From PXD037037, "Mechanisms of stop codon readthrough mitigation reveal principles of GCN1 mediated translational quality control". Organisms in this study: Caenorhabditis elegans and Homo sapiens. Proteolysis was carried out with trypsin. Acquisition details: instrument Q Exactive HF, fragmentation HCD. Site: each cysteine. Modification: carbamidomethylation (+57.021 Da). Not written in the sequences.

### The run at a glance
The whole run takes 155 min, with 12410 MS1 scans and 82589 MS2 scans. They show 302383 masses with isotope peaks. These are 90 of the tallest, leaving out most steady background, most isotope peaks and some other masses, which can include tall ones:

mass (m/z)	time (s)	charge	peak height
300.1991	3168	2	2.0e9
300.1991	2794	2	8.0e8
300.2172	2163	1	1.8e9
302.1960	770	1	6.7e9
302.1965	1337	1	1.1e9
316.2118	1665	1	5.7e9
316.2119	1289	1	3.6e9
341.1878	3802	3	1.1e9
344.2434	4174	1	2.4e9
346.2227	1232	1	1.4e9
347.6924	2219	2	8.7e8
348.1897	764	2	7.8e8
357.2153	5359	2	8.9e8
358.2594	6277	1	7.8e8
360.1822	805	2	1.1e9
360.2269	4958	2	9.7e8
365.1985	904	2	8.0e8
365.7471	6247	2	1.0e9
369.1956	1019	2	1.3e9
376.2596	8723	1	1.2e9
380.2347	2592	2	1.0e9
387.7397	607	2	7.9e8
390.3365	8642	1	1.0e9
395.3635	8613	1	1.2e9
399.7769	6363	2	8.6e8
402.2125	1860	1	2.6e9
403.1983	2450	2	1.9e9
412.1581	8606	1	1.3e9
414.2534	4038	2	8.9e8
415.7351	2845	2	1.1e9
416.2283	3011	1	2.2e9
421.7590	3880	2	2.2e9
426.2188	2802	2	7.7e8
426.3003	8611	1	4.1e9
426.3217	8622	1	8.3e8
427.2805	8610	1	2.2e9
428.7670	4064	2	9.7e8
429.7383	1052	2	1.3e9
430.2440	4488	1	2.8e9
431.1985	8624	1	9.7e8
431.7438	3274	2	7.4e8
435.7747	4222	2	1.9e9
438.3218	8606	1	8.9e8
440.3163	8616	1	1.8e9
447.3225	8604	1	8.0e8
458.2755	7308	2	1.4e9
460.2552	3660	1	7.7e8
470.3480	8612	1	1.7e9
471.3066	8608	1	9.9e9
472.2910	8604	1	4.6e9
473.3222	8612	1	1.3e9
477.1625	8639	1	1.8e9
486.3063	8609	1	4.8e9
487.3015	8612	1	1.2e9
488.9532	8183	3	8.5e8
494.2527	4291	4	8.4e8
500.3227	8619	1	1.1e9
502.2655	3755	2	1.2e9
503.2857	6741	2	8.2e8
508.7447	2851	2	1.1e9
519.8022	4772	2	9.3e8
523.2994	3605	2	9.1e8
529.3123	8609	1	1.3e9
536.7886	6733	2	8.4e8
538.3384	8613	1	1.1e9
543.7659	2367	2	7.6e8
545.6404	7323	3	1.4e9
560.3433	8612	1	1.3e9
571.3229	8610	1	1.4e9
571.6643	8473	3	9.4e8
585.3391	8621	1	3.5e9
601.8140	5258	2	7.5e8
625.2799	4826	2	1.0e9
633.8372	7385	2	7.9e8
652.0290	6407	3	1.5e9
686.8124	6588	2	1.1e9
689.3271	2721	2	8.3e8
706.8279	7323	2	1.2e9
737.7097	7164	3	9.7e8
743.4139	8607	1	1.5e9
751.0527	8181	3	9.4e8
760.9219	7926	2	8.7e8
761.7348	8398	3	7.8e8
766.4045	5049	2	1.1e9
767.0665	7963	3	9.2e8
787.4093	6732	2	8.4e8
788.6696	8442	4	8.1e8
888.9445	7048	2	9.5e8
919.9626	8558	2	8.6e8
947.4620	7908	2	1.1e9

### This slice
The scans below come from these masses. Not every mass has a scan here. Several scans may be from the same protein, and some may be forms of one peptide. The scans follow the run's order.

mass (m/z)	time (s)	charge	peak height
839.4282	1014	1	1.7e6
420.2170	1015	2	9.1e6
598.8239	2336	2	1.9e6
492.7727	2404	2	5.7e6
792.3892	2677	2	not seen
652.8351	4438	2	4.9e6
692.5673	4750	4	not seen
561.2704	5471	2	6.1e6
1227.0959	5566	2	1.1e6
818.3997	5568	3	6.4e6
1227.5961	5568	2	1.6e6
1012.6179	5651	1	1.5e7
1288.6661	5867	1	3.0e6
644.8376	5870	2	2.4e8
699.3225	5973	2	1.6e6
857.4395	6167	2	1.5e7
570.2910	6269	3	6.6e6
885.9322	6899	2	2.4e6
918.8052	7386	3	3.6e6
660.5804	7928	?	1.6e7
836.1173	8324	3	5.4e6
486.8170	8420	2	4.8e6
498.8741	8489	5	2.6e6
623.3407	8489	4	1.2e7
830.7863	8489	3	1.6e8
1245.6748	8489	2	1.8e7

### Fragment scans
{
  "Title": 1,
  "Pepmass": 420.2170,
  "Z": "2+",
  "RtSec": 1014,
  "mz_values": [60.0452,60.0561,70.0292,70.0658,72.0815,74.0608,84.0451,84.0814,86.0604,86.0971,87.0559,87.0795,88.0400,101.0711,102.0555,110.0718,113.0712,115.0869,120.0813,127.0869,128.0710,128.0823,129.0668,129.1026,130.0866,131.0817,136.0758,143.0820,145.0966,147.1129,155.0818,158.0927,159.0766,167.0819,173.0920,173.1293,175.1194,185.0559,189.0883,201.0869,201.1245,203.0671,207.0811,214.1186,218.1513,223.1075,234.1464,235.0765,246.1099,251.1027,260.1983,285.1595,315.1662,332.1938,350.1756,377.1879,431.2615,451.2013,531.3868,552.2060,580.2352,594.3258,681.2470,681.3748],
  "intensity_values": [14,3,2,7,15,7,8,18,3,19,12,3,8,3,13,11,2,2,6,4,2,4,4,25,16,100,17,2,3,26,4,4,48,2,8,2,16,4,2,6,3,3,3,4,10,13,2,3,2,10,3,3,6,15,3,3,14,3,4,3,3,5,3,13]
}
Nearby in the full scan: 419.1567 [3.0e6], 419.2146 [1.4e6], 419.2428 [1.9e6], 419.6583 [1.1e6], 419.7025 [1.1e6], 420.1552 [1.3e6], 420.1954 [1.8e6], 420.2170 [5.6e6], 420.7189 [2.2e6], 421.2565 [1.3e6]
First choice: SASYVNAK (confidence 99%)
What each peak is: {"131.0817": "a2", "159.0766": "b2", "147.1129": "y1", "129.1026": "y1-H2O", "84.0814": "K-NH3 immonium", "136.0758": "Y immonium", "130.0866": "y1-NH3", "332.1938": "y3", "72.0815": "V immonium", "60.0452": "a1", "431.2615": "y4", "223.1075": "int(SY-CO)", "87.0559": "N immonium", "251.1027": "int(SY)", "218.1513": "y2", "315.1662": "y3-NH3", "594.3258": "y5", "214.1186": "int(VN)", "201.1245": "y2-NH3", "246.1099": "b3"}

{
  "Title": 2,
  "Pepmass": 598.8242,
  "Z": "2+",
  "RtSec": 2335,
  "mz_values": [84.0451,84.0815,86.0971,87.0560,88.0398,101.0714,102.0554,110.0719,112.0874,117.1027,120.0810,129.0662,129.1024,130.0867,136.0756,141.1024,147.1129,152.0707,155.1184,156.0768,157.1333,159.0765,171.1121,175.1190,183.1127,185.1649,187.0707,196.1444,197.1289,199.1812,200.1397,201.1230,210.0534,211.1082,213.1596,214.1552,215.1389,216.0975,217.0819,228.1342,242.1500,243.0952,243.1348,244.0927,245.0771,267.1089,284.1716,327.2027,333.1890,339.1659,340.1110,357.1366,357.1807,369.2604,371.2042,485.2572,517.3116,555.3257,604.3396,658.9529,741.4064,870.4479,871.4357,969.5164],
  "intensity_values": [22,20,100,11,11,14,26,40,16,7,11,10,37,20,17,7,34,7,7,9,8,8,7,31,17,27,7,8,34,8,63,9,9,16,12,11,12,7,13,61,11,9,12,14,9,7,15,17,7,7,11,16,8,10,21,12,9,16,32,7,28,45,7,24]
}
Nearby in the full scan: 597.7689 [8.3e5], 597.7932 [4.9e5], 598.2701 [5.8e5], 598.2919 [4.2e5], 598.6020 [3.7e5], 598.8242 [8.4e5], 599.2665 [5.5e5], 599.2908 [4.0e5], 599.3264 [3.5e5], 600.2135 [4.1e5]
First choice: NLVEHSAIASR (confidence 99%)
What each peak is: {"86.0971": "L/I immonium", "200.1397": "a2", "228.1342": "b2", "870.4479": "y8", "110.0719": "H immonium", "604.3396": "y6", "175.1190": "y1", "741.4064": "y7", "185.1649": "int(LV-CO)", "102.0554": "E immonium", "969.5164": "y9", "84.0451": "E-H2O immonium", "371.2042": "y7^2+", "327.2027": "b3", "112.0874": "R-NH3 immonium", "211.1082": "b2-NH3", "485.2572": "y9^2+", "213.1596": "int(LV)", "87.0560": "a1", "517.3116": "y5", "159.0765": "int(SA)", "333.1890": "y3", "267.1089": "int(EH)"}

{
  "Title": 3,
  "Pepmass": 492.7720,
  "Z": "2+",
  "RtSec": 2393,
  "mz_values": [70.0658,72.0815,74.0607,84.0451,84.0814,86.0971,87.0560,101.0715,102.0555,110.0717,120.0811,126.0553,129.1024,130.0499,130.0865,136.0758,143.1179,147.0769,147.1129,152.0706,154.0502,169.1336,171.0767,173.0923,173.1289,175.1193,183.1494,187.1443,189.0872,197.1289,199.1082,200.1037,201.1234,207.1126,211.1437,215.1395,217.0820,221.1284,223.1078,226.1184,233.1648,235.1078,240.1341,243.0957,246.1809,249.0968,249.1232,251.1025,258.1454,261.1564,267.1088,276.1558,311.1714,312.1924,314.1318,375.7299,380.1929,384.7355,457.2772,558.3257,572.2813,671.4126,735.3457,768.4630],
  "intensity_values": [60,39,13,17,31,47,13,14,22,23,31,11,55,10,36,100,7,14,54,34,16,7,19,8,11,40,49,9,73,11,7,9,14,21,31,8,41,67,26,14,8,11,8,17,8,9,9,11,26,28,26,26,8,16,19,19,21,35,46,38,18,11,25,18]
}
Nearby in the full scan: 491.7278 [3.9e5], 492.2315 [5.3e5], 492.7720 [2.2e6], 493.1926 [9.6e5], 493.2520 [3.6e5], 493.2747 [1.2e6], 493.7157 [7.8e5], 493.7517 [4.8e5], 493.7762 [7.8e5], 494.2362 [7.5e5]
First choice: SEPLTPVNK (confidence 99%)
What each peak is: {"189.0872": "a2", "70.0658": "P immonium", "129.1024": "y1-H2O", "147.1129": "y1", "86.0971": "L/I immonium", "457.2772": "y4", "217.0820": "b2", "72.0815": "V immonium", "558.3257": "y5", "130.0865": "y1-NH3", "384.7355": "y7^2+", "84.0814": "K-NH3 immonium", "261.1564": "y2", "102.0555": "E immonium", "314.1318": "b3", "375.7299": "y7-H2O^2+", "768.4630": "y7", "84.0451": "E-H2O immonium", "312.1924": "int(PLT)", "87.0560": "N immonium", "74.0607": "T immonium", "671.4126": "y6", "311.1714": "int(PVN)"}

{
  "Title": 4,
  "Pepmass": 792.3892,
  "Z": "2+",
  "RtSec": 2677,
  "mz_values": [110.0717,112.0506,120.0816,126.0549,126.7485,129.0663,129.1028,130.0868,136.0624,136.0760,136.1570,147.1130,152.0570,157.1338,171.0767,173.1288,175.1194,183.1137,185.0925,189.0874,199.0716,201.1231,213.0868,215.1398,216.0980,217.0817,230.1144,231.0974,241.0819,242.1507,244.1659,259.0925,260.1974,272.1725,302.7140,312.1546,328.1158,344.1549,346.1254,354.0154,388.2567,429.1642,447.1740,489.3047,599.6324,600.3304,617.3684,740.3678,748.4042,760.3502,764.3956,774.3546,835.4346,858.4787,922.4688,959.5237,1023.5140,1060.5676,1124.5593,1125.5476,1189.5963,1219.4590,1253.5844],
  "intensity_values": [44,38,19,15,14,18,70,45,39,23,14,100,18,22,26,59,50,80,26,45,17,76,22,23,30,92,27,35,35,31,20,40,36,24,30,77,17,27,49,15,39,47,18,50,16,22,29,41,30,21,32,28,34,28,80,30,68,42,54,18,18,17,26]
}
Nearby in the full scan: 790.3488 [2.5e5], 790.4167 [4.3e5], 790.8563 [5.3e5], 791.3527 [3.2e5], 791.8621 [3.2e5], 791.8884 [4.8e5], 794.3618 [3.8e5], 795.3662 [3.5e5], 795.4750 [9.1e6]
First choice: ISEETTSAM[Oxidation]QTQLK via the M+1 peak (confidence 99%)
What each peak is: {"147.1130": "y1", "183.1137": "b2-H2O", "922.4688": "y8", "312.1546": "b3-H2O", "201.1231": "b2", "129.1028": "y1-H2O", "1023.5140": "y9", "173.1288": "a2", "1124.5593": "y10", "489.3047": "y4", "346.1254": "int(SEE)", "130.0868": "y1-NH3", "1060.5676": "y10-CH4SO", "388.2567": "y3", "260.1974": "y2", "835.4346": "y7", "764.3956": "y6", "617.3684": "y5", "600.3304": "y5-NH3", "447.1740": "int(SEET)", "328.1158": "int(SEE-H2O)"}

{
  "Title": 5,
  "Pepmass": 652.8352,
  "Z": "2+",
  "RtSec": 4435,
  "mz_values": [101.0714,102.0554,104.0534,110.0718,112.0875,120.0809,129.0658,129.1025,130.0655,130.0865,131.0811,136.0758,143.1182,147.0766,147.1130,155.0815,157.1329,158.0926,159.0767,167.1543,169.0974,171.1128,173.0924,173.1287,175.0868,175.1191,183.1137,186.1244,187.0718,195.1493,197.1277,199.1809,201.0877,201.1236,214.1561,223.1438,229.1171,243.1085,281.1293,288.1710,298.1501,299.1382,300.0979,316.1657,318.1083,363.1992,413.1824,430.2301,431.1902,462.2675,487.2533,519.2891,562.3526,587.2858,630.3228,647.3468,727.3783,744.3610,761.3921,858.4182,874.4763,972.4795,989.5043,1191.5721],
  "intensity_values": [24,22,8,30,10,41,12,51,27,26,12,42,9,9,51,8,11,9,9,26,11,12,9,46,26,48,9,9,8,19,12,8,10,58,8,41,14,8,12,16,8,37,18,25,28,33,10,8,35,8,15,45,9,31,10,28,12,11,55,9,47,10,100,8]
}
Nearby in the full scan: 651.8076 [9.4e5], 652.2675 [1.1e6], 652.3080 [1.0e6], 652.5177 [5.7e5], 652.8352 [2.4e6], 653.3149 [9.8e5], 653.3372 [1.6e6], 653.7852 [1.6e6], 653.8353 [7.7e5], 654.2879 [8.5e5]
First choice: LW[Oxidation]DLNQGVSTR (confidence 90%)
What each peak is: {"989.5043": "y9", "761.3921": "y7", "175.1191": "y1", "874.4763": "y8", "519.2891": "y5", "431.1902": "b3", "363.1992": "y3", "587.2858": "y10-H2O^2+", "647.3468": "y6", "316.1657": "b2", "101.0714": "Q immonium", "288.1710": "a2", "744.3610": "y7-NH3", "630.3228": "y6-NH3", "413.1824": "b3-H2O", "972.4795": "y9-NH3", "112.0875": "R-NH3 immonium", "158.0926": "y1-NH3", "1191.5721": "y10", "462.2675": "y4"}

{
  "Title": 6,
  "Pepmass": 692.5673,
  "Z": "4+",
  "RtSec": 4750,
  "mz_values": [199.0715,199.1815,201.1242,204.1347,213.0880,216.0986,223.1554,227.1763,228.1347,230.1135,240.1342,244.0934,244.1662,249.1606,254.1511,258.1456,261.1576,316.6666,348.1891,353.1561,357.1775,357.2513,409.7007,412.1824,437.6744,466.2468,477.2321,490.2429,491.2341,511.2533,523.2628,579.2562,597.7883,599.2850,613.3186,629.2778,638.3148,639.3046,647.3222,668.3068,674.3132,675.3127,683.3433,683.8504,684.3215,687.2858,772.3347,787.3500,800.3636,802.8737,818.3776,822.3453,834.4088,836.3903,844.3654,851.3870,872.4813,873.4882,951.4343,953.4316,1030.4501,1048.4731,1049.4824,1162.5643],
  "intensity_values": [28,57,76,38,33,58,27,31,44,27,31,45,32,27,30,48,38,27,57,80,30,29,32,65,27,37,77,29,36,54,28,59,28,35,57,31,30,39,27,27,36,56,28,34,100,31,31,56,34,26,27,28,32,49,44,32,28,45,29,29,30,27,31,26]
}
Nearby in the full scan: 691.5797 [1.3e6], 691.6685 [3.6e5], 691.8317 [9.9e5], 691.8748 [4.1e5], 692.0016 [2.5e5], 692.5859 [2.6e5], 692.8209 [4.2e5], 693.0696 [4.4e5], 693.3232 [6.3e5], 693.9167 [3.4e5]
First choice: no reliable match

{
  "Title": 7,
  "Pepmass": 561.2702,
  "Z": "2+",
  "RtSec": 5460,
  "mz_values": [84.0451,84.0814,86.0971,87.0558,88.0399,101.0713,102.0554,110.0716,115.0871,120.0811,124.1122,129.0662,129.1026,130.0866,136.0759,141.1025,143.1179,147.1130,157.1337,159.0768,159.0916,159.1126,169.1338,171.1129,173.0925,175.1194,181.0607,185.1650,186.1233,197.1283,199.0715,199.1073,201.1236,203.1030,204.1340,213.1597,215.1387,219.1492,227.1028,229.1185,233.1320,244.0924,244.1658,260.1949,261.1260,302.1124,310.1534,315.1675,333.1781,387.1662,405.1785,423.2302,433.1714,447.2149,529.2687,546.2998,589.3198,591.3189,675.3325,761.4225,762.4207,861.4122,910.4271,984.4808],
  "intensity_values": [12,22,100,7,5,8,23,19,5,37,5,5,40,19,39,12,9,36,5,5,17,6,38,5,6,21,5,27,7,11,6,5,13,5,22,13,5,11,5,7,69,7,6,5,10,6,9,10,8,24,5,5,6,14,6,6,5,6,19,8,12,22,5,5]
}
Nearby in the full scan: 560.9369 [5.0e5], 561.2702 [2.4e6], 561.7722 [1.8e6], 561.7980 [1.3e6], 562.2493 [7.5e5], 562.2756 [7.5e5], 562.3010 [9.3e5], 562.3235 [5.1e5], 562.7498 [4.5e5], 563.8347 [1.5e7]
First choice: M[Oxidation]LWDLNEGK (confidence 99%)
What each peak is: {"86.0971": "L/I immonium", "233.1320": "a2", "129.1026": "y1-H2O", "147.1130": "y1", "102.0554": "E immonium", "861.4122": "y7", "84.0814": "K-NH3 immonium", "204.1340": "y2", "675.3325": "y6", "130.0866": "y1-NH3", "159.0916": "W immonium", "84.0451": "E-H2O immonium", "197.1283": "b2-CH4SO", "261.1260": "b2", "315.1675": "y3-H2O", "333.1781": "y3", "186.1233": "y2-H2O", "87.0558": "N immonium", "529.2687": "p-CH4SO^2+", "88.0399": "D immonium"}

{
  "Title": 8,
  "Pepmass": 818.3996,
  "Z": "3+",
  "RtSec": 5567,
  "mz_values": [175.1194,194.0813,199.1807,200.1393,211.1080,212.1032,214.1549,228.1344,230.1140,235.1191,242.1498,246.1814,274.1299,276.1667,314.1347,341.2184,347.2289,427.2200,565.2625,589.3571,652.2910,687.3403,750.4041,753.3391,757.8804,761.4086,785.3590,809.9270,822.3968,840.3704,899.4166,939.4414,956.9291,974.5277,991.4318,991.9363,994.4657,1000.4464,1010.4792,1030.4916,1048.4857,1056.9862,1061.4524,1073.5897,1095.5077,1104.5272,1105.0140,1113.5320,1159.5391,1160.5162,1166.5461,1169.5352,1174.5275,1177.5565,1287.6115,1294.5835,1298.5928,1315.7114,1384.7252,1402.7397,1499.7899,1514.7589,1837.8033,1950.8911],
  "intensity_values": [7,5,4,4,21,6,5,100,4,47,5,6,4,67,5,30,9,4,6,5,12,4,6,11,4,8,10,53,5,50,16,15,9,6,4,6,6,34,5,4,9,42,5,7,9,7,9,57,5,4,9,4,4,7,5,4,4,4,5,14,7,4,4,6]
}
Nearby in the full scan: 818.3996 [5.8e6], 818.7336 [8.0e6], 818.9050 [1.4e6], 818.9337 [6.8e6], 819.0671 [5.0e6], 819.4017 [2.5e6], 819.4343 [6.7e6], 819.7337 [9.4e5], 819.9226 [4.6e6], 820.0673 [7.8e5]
First choice: VQIISDLDRDSSNAVSTSSSDTR (confidence 99%)
What each peak is: {"228.1344": "b2", "276.1667": "y2", "1113.5320": "y21^2+", "840.3704": "y8", "1056.9862": "y20^2+", "1000.4464": "y19^2+", "341.2184": "b3", "211.1080": "b2-NH3", "899.4166": "y17^2+", "939.4414": "y9", "652.2910": "y6", "753.3391": "y7", "785.3590": "y15^2+", "1048.4857": "y20-NH3^2+", "1105.0140": "y21-NH3^2+", "956.9291": "y18^2+", "1177.5565": "y22^2+", "175.1194": "y1", "1104.5272": "y21-H2O^2+", "991.9363": "y19-NH3^2+", "565.2625": "y5", "1010.4792": "y10", "214.1549": "int(QI-CO)", "242.1498": "int(QI)", "991.4318": "y19-H2O^2+", "757.8804": "b14^2+", "1514.7589": "b14", "200.1393": "a2", "1298.5928": "y13", "274.1299": "y5-H2O^2+"}

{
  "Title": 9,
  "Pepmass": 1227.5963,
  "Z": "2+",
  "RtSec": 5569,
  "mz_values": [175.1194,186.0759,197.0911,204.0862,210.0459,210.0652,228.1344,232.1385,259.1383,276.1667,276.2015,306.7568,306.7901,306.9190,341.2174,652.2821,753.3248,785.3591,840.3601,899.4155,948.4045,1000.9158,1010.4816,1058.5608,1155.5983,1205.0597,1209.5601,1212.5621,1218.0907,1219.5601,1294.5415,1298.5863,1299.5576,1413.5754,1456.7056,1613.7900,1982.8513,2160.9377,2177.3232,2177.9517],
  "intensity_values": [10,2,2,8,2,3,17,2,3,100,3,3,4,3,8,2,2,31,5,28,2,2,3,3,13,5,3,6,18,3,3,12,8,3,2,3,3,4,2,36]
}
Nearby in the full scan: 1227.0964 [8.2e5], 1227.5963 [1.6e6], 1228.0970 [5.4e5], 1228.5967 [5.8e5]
First choice: VQIISDLDRDSSNAVSTSSSDTR via the M+1 peak (confidence 99%)
What each peak is: {"276.1667": "y2", "785.3591": "y15^2+", "899.4155": "y17^2+", "1218.0907": "p-H2O^2+", "228.1344": "b2", "1155.5983": "b10", "1298.5863": "y13", "175.1194": "y1", "341.2174": "b3", "840.3601": "y8", "259.1383": "y2-NH3", "1982.8513": "y19-NH3", "1613.7900": "b15", "1010.4816": "y10", "652.2821": "y6", "753.3248": "y7", "948.4045": "y18-NH3^2+"}

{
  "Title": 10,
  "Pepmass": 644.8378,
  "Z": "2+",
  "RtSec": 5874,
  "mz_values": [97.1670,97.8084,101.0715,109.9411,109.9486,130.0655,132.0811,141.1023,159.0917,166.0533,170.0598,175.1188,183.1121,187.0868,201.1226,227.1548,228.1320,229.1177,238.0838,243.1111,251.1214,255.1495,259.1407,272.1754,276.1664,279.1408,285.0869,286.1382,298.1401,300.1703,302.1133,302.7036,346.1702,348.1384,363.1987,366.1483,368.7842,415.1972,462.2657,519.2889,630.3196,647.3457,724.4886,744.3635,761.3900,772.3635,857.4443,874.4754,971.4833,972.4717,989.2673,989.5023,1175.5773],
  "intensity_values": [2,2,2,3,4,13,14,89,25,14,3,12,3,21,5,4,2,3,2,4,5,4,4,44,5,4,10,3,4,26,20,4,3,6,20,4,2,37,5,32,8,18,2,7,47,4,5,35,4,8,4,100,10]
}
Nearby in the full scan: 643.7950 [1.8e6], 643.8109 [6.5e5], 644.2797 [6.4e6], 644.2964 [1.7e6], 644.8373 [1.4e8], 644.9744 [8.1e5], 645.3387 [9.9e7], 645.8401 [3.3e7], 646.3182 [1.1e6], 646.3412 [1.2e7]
Compared with scan 5, the neutral mass is about 15.99 Da lighter. Recurring here: scan 5's y1, y3, y4, y5, y6, y7, y8 and y9. Moved by the same mass: scan 5's b2 to 300.1703, b3 to 415.1972, y10 to 1175.5773.
First choice: LWDLNQGVSTR (confidence 99%)
What each peak is: {"989.5023": "y9", "761.3900": "y7", "272.1754": "a2", "415.1972": "b3", "874.4754": "y8", "519.2889": "y5", "300.1703": "b2", "159.0917": "W immonium", "363.1987": "y3", "302.1133": "int(WD)", "647.3457": "y6", "175.1188": "y1", "1175.5773": "y10", "630.3196": "y6-NH3", "972.4717": "y9-NH3", "744.3635": "y7-NH3", "462.2657": "y4", "276.1664": "y2", "201.1226": "int(DL-CO)", "857.4443": "y8-NH3", "259.1407": "y2-NH3", "971.4833": "y9-H2O", "346.1702": "y3-NH3", "229.1177": "int(DL)", "228.1320": "int(LN)", "101.0715": "Q immonium"}

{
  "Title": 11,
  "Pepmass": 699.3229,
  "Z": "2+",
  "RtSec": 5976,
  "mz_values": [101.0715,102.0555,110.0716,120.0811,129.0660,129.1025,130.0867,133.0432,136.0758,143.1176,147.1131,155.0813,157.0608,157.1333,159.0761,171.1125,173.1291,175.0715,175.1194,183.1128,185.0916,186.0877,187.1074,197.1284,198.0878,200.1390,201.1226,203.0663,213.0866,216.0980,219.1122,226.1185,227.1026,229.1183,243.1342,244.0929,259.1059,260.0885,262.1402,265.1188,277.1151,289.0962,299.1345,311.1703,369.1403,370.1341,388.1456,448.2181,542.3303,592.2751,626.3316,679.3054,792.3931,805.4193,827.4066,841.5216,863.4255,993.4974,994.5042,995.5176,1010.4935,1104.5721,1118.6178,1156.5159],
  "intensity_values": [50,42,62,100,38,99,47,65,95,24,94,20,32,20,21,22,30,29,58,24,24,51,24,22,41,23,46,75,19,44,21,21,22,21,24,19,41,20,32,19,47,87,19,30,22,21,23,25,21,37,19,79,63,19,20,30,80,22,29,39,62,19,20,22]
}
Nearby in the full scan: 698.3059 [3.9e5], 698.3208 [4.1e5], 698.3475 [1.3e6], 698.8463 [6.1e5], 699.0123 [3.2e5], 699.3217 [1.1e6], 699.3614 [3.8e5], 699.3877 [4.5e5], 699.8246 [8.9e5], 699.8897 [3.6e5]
First choice: SDGQFALSGSWDK (confidence 99%)
What each peak is: {"120.0811": "F immonium", "129.1025": "y1-H2O", "147.1131": "y1", "863.4255": "y8", "679.3054": "y6", "203.0663": "b2", "792.3931": "y7", "1010.4935": "y9", "101.0715": "Q immonium", "130.0867": "y1-NH3", "592.2751": "y5", "262.1402": "y2", "175.0715": "a2", "448.2181": "y3", "388.1456": "b4", "370.1341": "b4-H2O", "260.0885": "b3"}

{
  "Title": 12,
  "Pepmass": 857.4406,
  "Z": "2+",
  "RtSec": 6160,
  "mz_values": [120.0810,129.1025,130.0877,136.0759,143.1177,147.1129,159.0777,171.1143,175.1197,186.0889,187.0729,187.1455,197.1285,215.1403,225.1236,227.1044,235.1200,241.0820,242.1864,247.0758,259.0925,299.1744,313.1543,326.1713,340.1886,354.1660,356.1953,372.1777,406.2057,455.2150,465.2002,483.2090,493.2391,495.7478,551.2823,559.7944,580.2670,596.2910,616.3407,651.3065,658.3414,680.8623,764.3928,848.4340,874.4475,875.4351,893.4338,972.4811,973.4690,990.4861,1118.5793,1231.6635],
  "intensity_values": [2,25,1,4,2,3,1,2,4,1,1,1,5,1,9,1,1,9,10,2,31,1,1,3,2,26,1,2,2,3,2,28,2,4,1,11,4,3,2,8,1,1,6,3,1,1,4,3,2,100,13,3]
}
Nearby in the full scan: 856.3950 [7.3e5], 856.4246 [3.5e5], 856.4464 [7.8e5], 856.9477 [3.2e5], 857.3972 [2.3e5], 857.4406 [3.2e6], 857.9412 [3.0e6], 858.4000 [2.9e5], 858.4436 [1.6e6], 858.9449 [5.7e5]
First choice: EIEE[Dehydrated]LKPEIASSGSSR (confidence 35%); else E[Dehydrated]IEELKPEIASSGSSR (confidence 35%); else EIE[Dehydrated]ELKPEIASSGSSR (confidence 20%)
These differ only in where the modification sits.
What each peak is under the best match: {"990.4861": "y10", "483.2090": "b4", "354.1660": "b3-H2O", "1118.5793": "y11", "559.7944": "y11^2+", "242.1864": "int(LK)", "225.1236": "b2-H2O", "241.0820": "int(EE[Dehydrated])", "651.3065": "y7", "764.3928": "y8", "580.2670": "y6", "495.7478": "y10^2+", "893.4338": "y9", "175.1197": "y1", "455.2150": "a4", "1231.6635": "y12", "972.4811": "y10-H2O", "596.2910": "b5", "848.4340": "p-H2O^2+", "372.1777": "b3", "973.4690": "y10-NH3", "493.2391": "y5", "465.2002": "b4-H2O", "406.2057": "y4", "616.3407": "y12^2+", "340.1886": "int(PEI)", "215.1403": "a2", "227.1044": "int(PE)", "551.2823": "y11-NH3^2+", "159.0777": "int(AS)"}

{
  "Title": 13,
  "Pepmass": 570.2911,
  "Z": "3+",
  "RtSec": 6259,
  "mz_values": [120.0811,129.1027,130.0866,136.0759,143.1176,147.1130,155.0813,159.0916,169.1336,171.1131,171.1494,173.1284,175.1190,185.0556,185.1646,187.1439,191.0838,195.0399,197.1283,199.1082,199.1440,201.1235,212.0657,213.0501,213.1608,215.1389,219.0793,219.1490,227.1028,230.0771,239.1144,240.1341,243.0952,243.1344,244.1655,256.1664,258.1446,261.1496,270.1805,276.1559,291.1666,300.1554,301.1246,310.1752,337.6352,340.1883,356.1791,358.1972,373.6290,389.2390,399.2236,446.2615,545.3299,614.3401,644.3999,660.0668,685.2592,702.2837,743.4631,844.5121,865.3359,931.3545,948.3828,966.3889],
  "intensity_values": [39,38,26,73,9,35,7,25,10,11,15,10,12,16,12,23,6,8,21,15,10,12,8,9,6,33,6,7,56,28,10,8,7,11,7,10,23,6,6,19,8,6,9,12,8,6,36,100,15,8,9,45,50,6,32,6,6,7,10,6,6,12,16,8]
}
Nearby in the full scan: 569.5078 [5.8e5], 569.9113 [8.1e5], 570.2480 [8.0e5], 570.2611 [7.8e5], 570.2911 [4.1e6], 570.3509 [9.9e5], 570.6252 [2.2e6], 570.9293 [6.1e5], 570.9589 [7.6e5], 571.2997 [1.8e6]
First choice: DNAYHTYTVVVGLEK (confidence 99%)
What each peak is: {"136.0759": "Y immonium", "545.3299": "y5", "446.2615": "y4", "129.1027": "y1-H2O", "147.1130": "y1", "644.3999": "y6", "230.0771": "b2", "130.0866": "y1-NH3", "258.1446": "y2-H2O", "276.1559": "y2", "948.3828": "b8-H2O", "256.1664": "int(VVG)", "743.4631": "y7", "213.0501": "b2-NH3", "301.1246": "b5^2+", "399.2236": "int(VGLE)", "389.2390": "y3", "966.3889": "b8", "212.0657": "b2-H2O", "702.2837": "b6", "685.2592": "b6-NH3", "300.1554": "int(GLE)", "614.3401": "y11-H2O^2+", "270.1805": "int(VGL)", "844.5121": "y8"}

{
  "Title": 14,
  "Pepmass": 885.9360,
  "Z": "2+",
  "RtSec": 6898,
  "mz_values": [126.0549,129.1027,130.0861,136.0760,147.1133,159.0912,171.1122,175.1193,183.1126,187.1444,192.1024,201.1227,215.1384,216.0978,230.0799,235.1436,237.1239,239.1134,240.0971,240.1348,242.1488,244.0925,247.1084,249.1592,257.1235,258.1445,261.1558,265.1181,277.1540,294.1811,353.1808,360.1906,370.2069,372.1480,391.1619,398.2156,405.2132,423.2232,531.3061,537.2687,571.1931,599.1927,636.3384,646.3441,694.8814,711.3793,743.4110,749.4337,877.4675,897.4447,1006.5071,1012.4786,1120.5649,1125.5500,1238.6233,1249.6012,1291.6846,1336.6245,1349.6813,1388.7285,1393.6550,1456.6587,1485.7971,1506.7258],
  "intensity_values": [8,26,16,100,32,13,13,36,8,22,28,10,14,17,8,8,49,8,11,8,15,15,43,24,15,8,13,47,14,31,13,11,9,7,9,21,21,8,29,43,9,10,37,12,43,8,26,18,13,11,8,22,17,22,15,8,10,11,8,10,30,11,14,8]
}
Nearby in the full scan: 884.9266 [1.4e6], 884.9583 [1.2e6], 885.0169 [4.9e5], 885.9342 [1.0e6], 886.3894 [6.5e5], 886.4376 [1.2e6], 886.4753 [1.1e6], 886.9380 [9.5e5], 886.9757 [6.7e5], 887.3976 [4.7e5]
First choice: YTIGSENEQIVNEFK (confidence 99%)
What each peak is: {"136.0760": "Y immonium", "237.1239": "a2", "265.1181": "b2", "247.1084": "b2-H2O", "537.2687": "y4", "636.3384": "y5", "147.1133": "y1", "294.1811": "y2", "1393.6550": "y12", "129.1027": "y1-H2O", "187.1444": "int(TI-CO)", "405.2132": "y3-H2O", "749.4337": "y6", "216.0978": "int(EN-CO)", "1120.5649": "y9", "130.0861": "y1-NH3", "242.1488": "int(QI)", "244.0925": "int(EN)", "215.1384": "int(TI)", "277.1540": "y2-NH3", "877.4675": "y7", "171.1122": "int(IG)", "1336.6245": "y11", "360.1906": "b3-H2O", "391.1619": "int(NEF)", "1506.7258": "y13", "1249.6012": "y10", "258.1445": "int(IGS)", "1006.5071": "y8", "240.1348": "int(IGS-H2O)", "423.2232": "y3", "372.1480": "int(NEQ)"}

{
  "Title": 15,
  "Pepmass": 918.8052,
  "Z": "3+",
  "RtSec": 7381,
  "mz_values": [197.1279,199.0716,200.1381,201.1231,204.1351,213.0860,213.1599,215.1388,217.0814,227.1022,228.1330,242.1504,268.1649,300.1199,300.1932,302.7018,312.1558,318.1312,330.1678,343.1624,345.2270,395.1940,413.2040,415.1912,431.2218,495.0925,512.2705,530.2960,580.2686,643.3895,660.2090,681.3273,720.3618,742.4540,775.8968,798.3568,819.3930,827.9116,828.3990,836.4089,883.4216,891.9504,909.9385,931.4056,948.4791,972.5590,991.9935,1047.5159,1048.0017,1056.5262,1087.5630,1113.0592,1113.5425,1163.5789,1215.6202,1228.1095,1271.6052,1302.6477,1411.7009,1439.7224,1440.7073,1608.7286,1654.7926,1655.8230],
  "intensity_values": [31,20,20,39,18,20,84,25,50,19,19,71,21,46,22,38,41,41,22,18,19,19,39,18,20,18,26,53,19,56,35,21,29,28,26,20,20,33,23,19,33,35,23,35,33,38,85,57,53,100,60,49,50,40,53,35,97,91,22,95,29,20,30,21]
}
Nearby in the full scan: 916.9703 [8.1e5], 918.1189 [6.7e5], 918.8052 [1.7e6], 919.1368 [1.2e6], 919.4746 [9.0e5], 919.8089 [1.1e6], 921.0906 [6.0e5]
First choice: VLSETIESLQSQHSQDTEVINAGLR (confidence 99%)
What each peak is: {"1056.5262": "b19^2+", "1271.6052": "y23^2+", "1439.7224": "y13", "1302.6477": "y12", "991.9935": "y18^2+", "213.1599": "b2", "242.1504": "int(LQ)", "1087.5630": "y10", "1047.5159": "b19-H2O^2+", "643.3895": "y6", "1048.0017": "b19-NH3^2+", "1215.6202": "y11", "530.2960": "y5", "217.0814": "int(SE)", "1113.0592": "b20^2+", "300.1199": "int(SET-H2O)", "312.1558": "int(LSE-H2O)", "318.1312": "int(SET)", "1163.5789": "y21^2+", "201.1231": "int(LS)", "972.5590": "y9", "891.9504": "y16^2+", "1228.1095": "y22^2+", "827.9116": "y15^2+", "948.4791": "y17^2+", "883.4216": "b16-NH3^2+", "197.1279": "int(TI-H2O)", "1654.7926": "y15", "720.3618": "y13^2+", "742.4540": "y7", "775.8968": "y14-NH3^2+", "512.2705": "b5-H2O", "215.1388": "int(TI)", "300.1932": "b3", "330.1678": "int(LSE)", "819.3930": "y15-NH3^2+", "199.0716": "int(SE-H2O)", "200.1381": "int(IN-CO)", "345.2270": "y3", "228.1330": "int(IN)"}

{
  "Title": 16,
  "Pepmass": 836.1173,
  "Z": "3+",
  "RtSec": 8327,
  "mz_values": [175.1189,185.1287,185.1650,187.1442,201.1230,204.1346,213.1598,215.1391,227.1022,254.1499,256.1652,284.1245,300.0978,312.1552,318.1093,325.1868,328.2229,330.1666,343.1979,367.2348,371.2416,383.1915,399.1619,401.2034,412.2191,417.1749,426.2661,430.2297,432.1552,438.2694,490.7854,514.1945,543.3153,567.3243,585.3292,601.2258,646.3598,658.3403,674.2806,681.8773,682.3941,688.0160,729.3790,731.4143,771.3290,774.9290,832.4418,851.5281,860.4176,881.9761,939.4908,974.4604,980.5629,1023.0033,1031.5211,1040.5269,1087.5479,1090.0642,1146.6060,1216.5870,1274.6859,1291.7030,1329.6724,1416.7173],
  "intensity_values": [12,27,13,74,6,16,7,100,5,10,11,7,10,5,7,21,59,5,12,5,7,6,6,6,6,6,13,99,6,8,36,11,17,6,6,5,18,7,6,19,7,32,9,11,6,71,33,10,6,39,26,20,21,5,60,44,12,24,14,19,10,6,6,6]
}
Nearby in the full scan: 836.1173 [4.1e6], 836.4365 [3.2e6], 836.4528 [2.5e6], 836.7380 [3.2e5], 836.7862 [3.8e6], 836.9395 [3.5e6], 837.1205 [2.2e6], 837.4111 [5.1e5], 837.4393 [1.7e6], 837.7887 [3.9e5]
First choice: TILVW[Oxidation]DVDSVAPVDEGPIGRPVR (confidence 90%)
What each peak is: {"215.1391": "b2", "187.1442": "a2", "774.9290": "y15^2+", "1031.5211": "y19-H2O^2+", "328.2229": "b3", "1040.5269": "y19^2+", "881.9761": "y17^2+", "490.7854": "y9^2+", "832.4418": "y16^2+", "939.4908": "y18^2+", "1090.0642": "y20^2+", "325.1868": "int(GPIG)", "980.5629": "y9", "681.8773": "y13^2+", "646.3598": "y12^2+", "1146.6060": "y21^2+", "185.1650": "int(LV-CO)", "426.2661": "y8^2+", "175.1189": "y1", "731.4143": "y14^2+", "1274.6859": "y12-NH3", "851.5281": "y8", "284.1245": "int(EGP)", "318.1093": "int(W[Oxidation]D)", "213.1598": "int(LV)", "371.2416": "y3", "417.1749": "int(VW[Oxidation]D)", "401.2034": "int(VDSV)", "1291.7030": "y12", "383.1915": "int(APVD)", "312.1552": "int(PVD)", "367.2348": "int(VAPV)"}

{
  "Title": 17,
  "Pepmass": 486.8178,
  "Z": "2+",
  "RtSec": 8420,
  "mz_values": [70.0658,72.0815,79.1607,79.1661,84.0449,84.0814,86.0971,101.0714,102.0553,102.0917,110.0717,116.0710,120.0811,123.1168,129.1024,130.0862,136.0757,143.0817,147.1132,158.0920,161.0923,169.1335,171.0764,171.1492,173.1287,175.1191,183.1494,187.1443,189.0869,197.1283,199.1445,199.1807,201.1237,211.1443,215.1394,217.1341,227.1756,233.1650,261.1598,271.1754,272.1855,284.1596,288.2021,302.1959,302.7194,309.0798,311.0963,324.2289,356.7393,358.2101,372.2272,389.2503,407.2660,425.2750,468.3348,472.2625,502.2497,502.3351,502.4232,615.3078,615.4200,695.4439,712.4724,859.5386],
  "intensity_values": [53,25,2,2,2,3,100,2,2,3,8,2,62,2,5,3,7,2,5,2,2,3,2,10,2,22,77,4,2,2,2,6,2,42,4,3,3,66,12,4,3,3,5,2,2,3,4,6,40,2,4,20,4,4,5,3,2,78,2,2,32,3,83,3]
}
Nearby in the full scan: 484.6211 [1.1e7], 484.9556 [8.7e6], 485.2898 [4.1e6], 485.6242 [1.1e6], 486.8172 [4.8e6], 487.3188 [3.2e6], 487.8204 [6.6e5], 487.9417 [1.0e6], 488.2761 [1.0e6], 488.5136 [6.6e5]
First choice: IFPIITIR (confidence 99%)
What each peak is: {"86.0971": "L/I immonium", "712.4724": "y6", "502.3351": "y4", "183.1494": "int(PI-CO)", "233.1650": "a2", "120.0811": "F immonium", "70.0658": "P immonium", "211.1443": "int(PI)", "356.7393": "y6^2+", "615.4200": "y5", "175.1191": "y1", "389.2503": "y3", "261.1598": "b2", "199.1807": "int(II-CO)", "324.2289": "int(PII)", "288.2021": "y2", "215.1394": "int(IT)", "271.1754": "y2-NH3", "187.1443": "int(IT-CO)", "372.2272": "y3-NH3", "425.2750": "int(PIIT)", "859.5386": "y7", "695.4439": "y6-NH3", "227.1756": "int(II)", "158.0920": "y1-NH3", "358.2101": "b3", "197.1283": "int(IT-H2O)"}

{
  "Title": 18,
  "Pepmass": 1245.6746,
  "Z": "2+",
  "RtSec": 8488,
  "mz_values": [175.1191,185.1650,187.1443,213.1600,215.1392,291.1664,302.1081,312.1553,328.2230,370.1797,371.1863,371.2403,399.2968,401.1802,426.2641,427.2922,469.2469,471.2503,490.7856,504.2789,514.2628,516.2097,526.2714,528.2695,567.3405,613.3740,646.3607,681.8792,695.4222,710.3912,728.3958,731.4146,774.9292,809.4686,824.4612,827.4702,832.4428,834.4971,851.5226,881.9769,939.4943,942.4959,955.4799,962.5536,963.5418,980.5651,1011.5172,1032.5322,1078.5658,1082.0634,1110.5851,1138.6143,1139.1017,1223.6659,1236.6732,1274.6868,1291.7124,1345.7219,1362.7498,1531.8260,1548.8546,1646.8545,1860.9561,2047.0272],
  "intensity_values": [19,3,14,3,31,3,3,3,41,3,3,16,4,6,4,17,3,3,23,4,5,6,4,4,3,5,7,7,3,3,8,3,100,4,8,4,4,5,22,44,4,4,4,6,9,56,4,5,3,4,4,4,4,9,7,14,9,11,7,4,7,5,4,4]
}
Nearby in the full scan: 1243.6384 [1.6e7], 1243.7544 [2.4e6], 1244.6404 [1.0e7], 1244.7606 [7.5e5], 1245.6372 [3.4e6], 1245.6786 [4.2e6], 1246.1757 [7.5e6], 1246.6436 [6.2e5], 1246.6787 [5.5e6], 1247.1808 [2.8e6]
Compared with scan 16, the neutral mass is about 16.00 Da lighter. The peaks in common include scan 16's y12, y12^2+, y13^2+, y14^2+, y15^2+, y16^2+, y17^2+ and y18^2+. Shifted by that mass, divided by the ion's charge: that scan's y19^2+ to 1032.5322, y20^2+ to 1082.0634, y21^2+ to 1138.6143.
First choice: TILVWDVDSVAPVDEGPIGRPVR (confidence 99%)
What each peak is: {"774.9292": "y15^2+", "980.5651": "y9", "881.9769": "y17^2+", "328.2230": "b3", "215.1392": "b2", "851.5226": "y8", "175.1191": "y1", "427.2922": "b4", "371.2403": "y3", "187.1443": "a2", "1274.6868": "y12-NH3", "1345.7219": "y13-NH3", "963.5418": "y9-NH3", "1291.7124": "y12", "728.3958": "b6", "646.3607": "y12^2+", "1548.8546": "y15", "681.8792": "y13^2+", "1236.6732": "p-H2O^2+", "1362.7498": "y13", "401.1802": "int(VWD)", "962.5536": "y9-H2O", "516.2097": "int(WDVD)", "834.4971": "y8-NH3", "613.3740": "b5", "1032.5322": "y19^2+", "1646.8545": "y16-NH3", "514.2628": "int(LVWD)", "1860.9561": "y18-NH3", "832.4428": "y16^2+", "2047.0272": "y19-NH3", "399.2968": "a4", "1531.8260": "y15-NH3", "1011.5172": "b9-H2O", "1082.0634": "y20^2+", "827.4702": "b7", "939.4943": "y18^2+", "1110.5851": "b10-H2O", "1138.6143": "y21^2+", "942.4959": "b8", "1078.5658": "y10-NH3", "567.3405": "y5-NH3", "213.1600": "int(LV)", "731.4146": "y14^2+", "185.1650": "int(LV-CO)", "710.3912": "b6-H2O", "312.1553": "int(PVD)"}

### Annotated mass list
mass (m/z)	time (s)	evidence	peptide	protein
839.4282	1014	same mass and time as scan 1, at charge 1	SASYVNAK	kola-5
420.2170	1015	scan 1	SASYVNAK	kola-5
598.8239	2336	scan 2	NLVEHSAIASR	kola-5
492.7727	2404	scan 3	SEPLTPVNK	kola-5
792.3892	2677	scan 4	ISEETTSAM[Oxidation]QTQLK via the M+1 peak	klp-18
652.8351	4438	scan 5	LW[Oxidation]DLNQGVSTR	rack-1
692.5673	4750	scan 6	unknown	-
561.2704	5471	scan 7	M[Oxidation]LWDLNEGK	rack-1 (or a close relative)
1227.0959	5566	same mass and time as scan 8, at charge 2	VQIISDLDRDSSNAVSTSSSDTR	kola-5
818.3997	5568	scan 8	VQIISDLDRDSSNAVSTSSSDTR	kola-5
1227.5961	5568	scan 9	VQIISDLDRDSSNAVSTSSSDTR via the M+1 peak	kola-5
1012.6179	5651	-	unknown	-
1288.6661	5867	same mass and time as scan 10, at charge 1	LWDLNQGVSTR	rack-1
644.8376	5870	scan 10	LWDLNQGVSTR	rack-1
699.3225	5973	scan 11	SDGQFALSGSWDK	rack-1
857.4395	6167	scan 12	EIEE[Dehydrated]LKPEIASSGSSR (site uncertain)	rack-1
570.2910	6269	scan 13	DNAYHTYTVVVGLEK	kola-5
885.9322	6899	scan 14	YTIGSENEQIVNEFK	klp-18
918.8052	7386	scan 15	VLSETIESLQSQHSQDTEVINAGLR	klp-18
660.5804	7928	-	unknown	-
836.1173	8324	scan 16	TILVW[Oxidation]DVDSVAPVDEGPIGRPVR	rack-1
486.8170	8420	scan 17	IFPIITIR	kola-5
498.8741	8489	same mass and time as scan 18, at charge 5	TILVWDVDSVAPVDEGPIGRPVR	rack-1
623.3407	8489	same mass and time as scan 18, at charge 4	TILVWDVDSVAPVDEGPIGRPVR	rack-1
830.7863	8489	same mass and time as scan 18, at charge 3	TILVWDVDSVAPVDEGPIGRPVR	rack-1
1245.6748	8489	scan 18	TILVWDVDSVAPVDEGPIGRPVR	rack-1

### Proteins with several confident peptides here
- Scans 1, 2, 3, 8, 9, 13 and 17: 6 peptides of EGF-like domain-containing protein (kola-5, Q9XUF9). These scans cover residues 733-751, 928-944, 1120-1134 and 1405-1427 of its 1566 residues.
- Scans 4, 14 and 15: 3 peptides of Kinesin motor domain-containing protein (klp-18, G5EBX0). These scans cover residues 409-423, 745-758 and 854-878 of its 932 residues.
- Scans 5, 7, 10, 11, 12, 16 and 18: 5 peptides of Small ribosomal subunit protein RACK1 (rack-1, Q21215). These scans cover residues 41-63, 79-91, 95-105, 223-231 and 272-287 of its 325 residues. 1 of the peptides could also come from a close relative.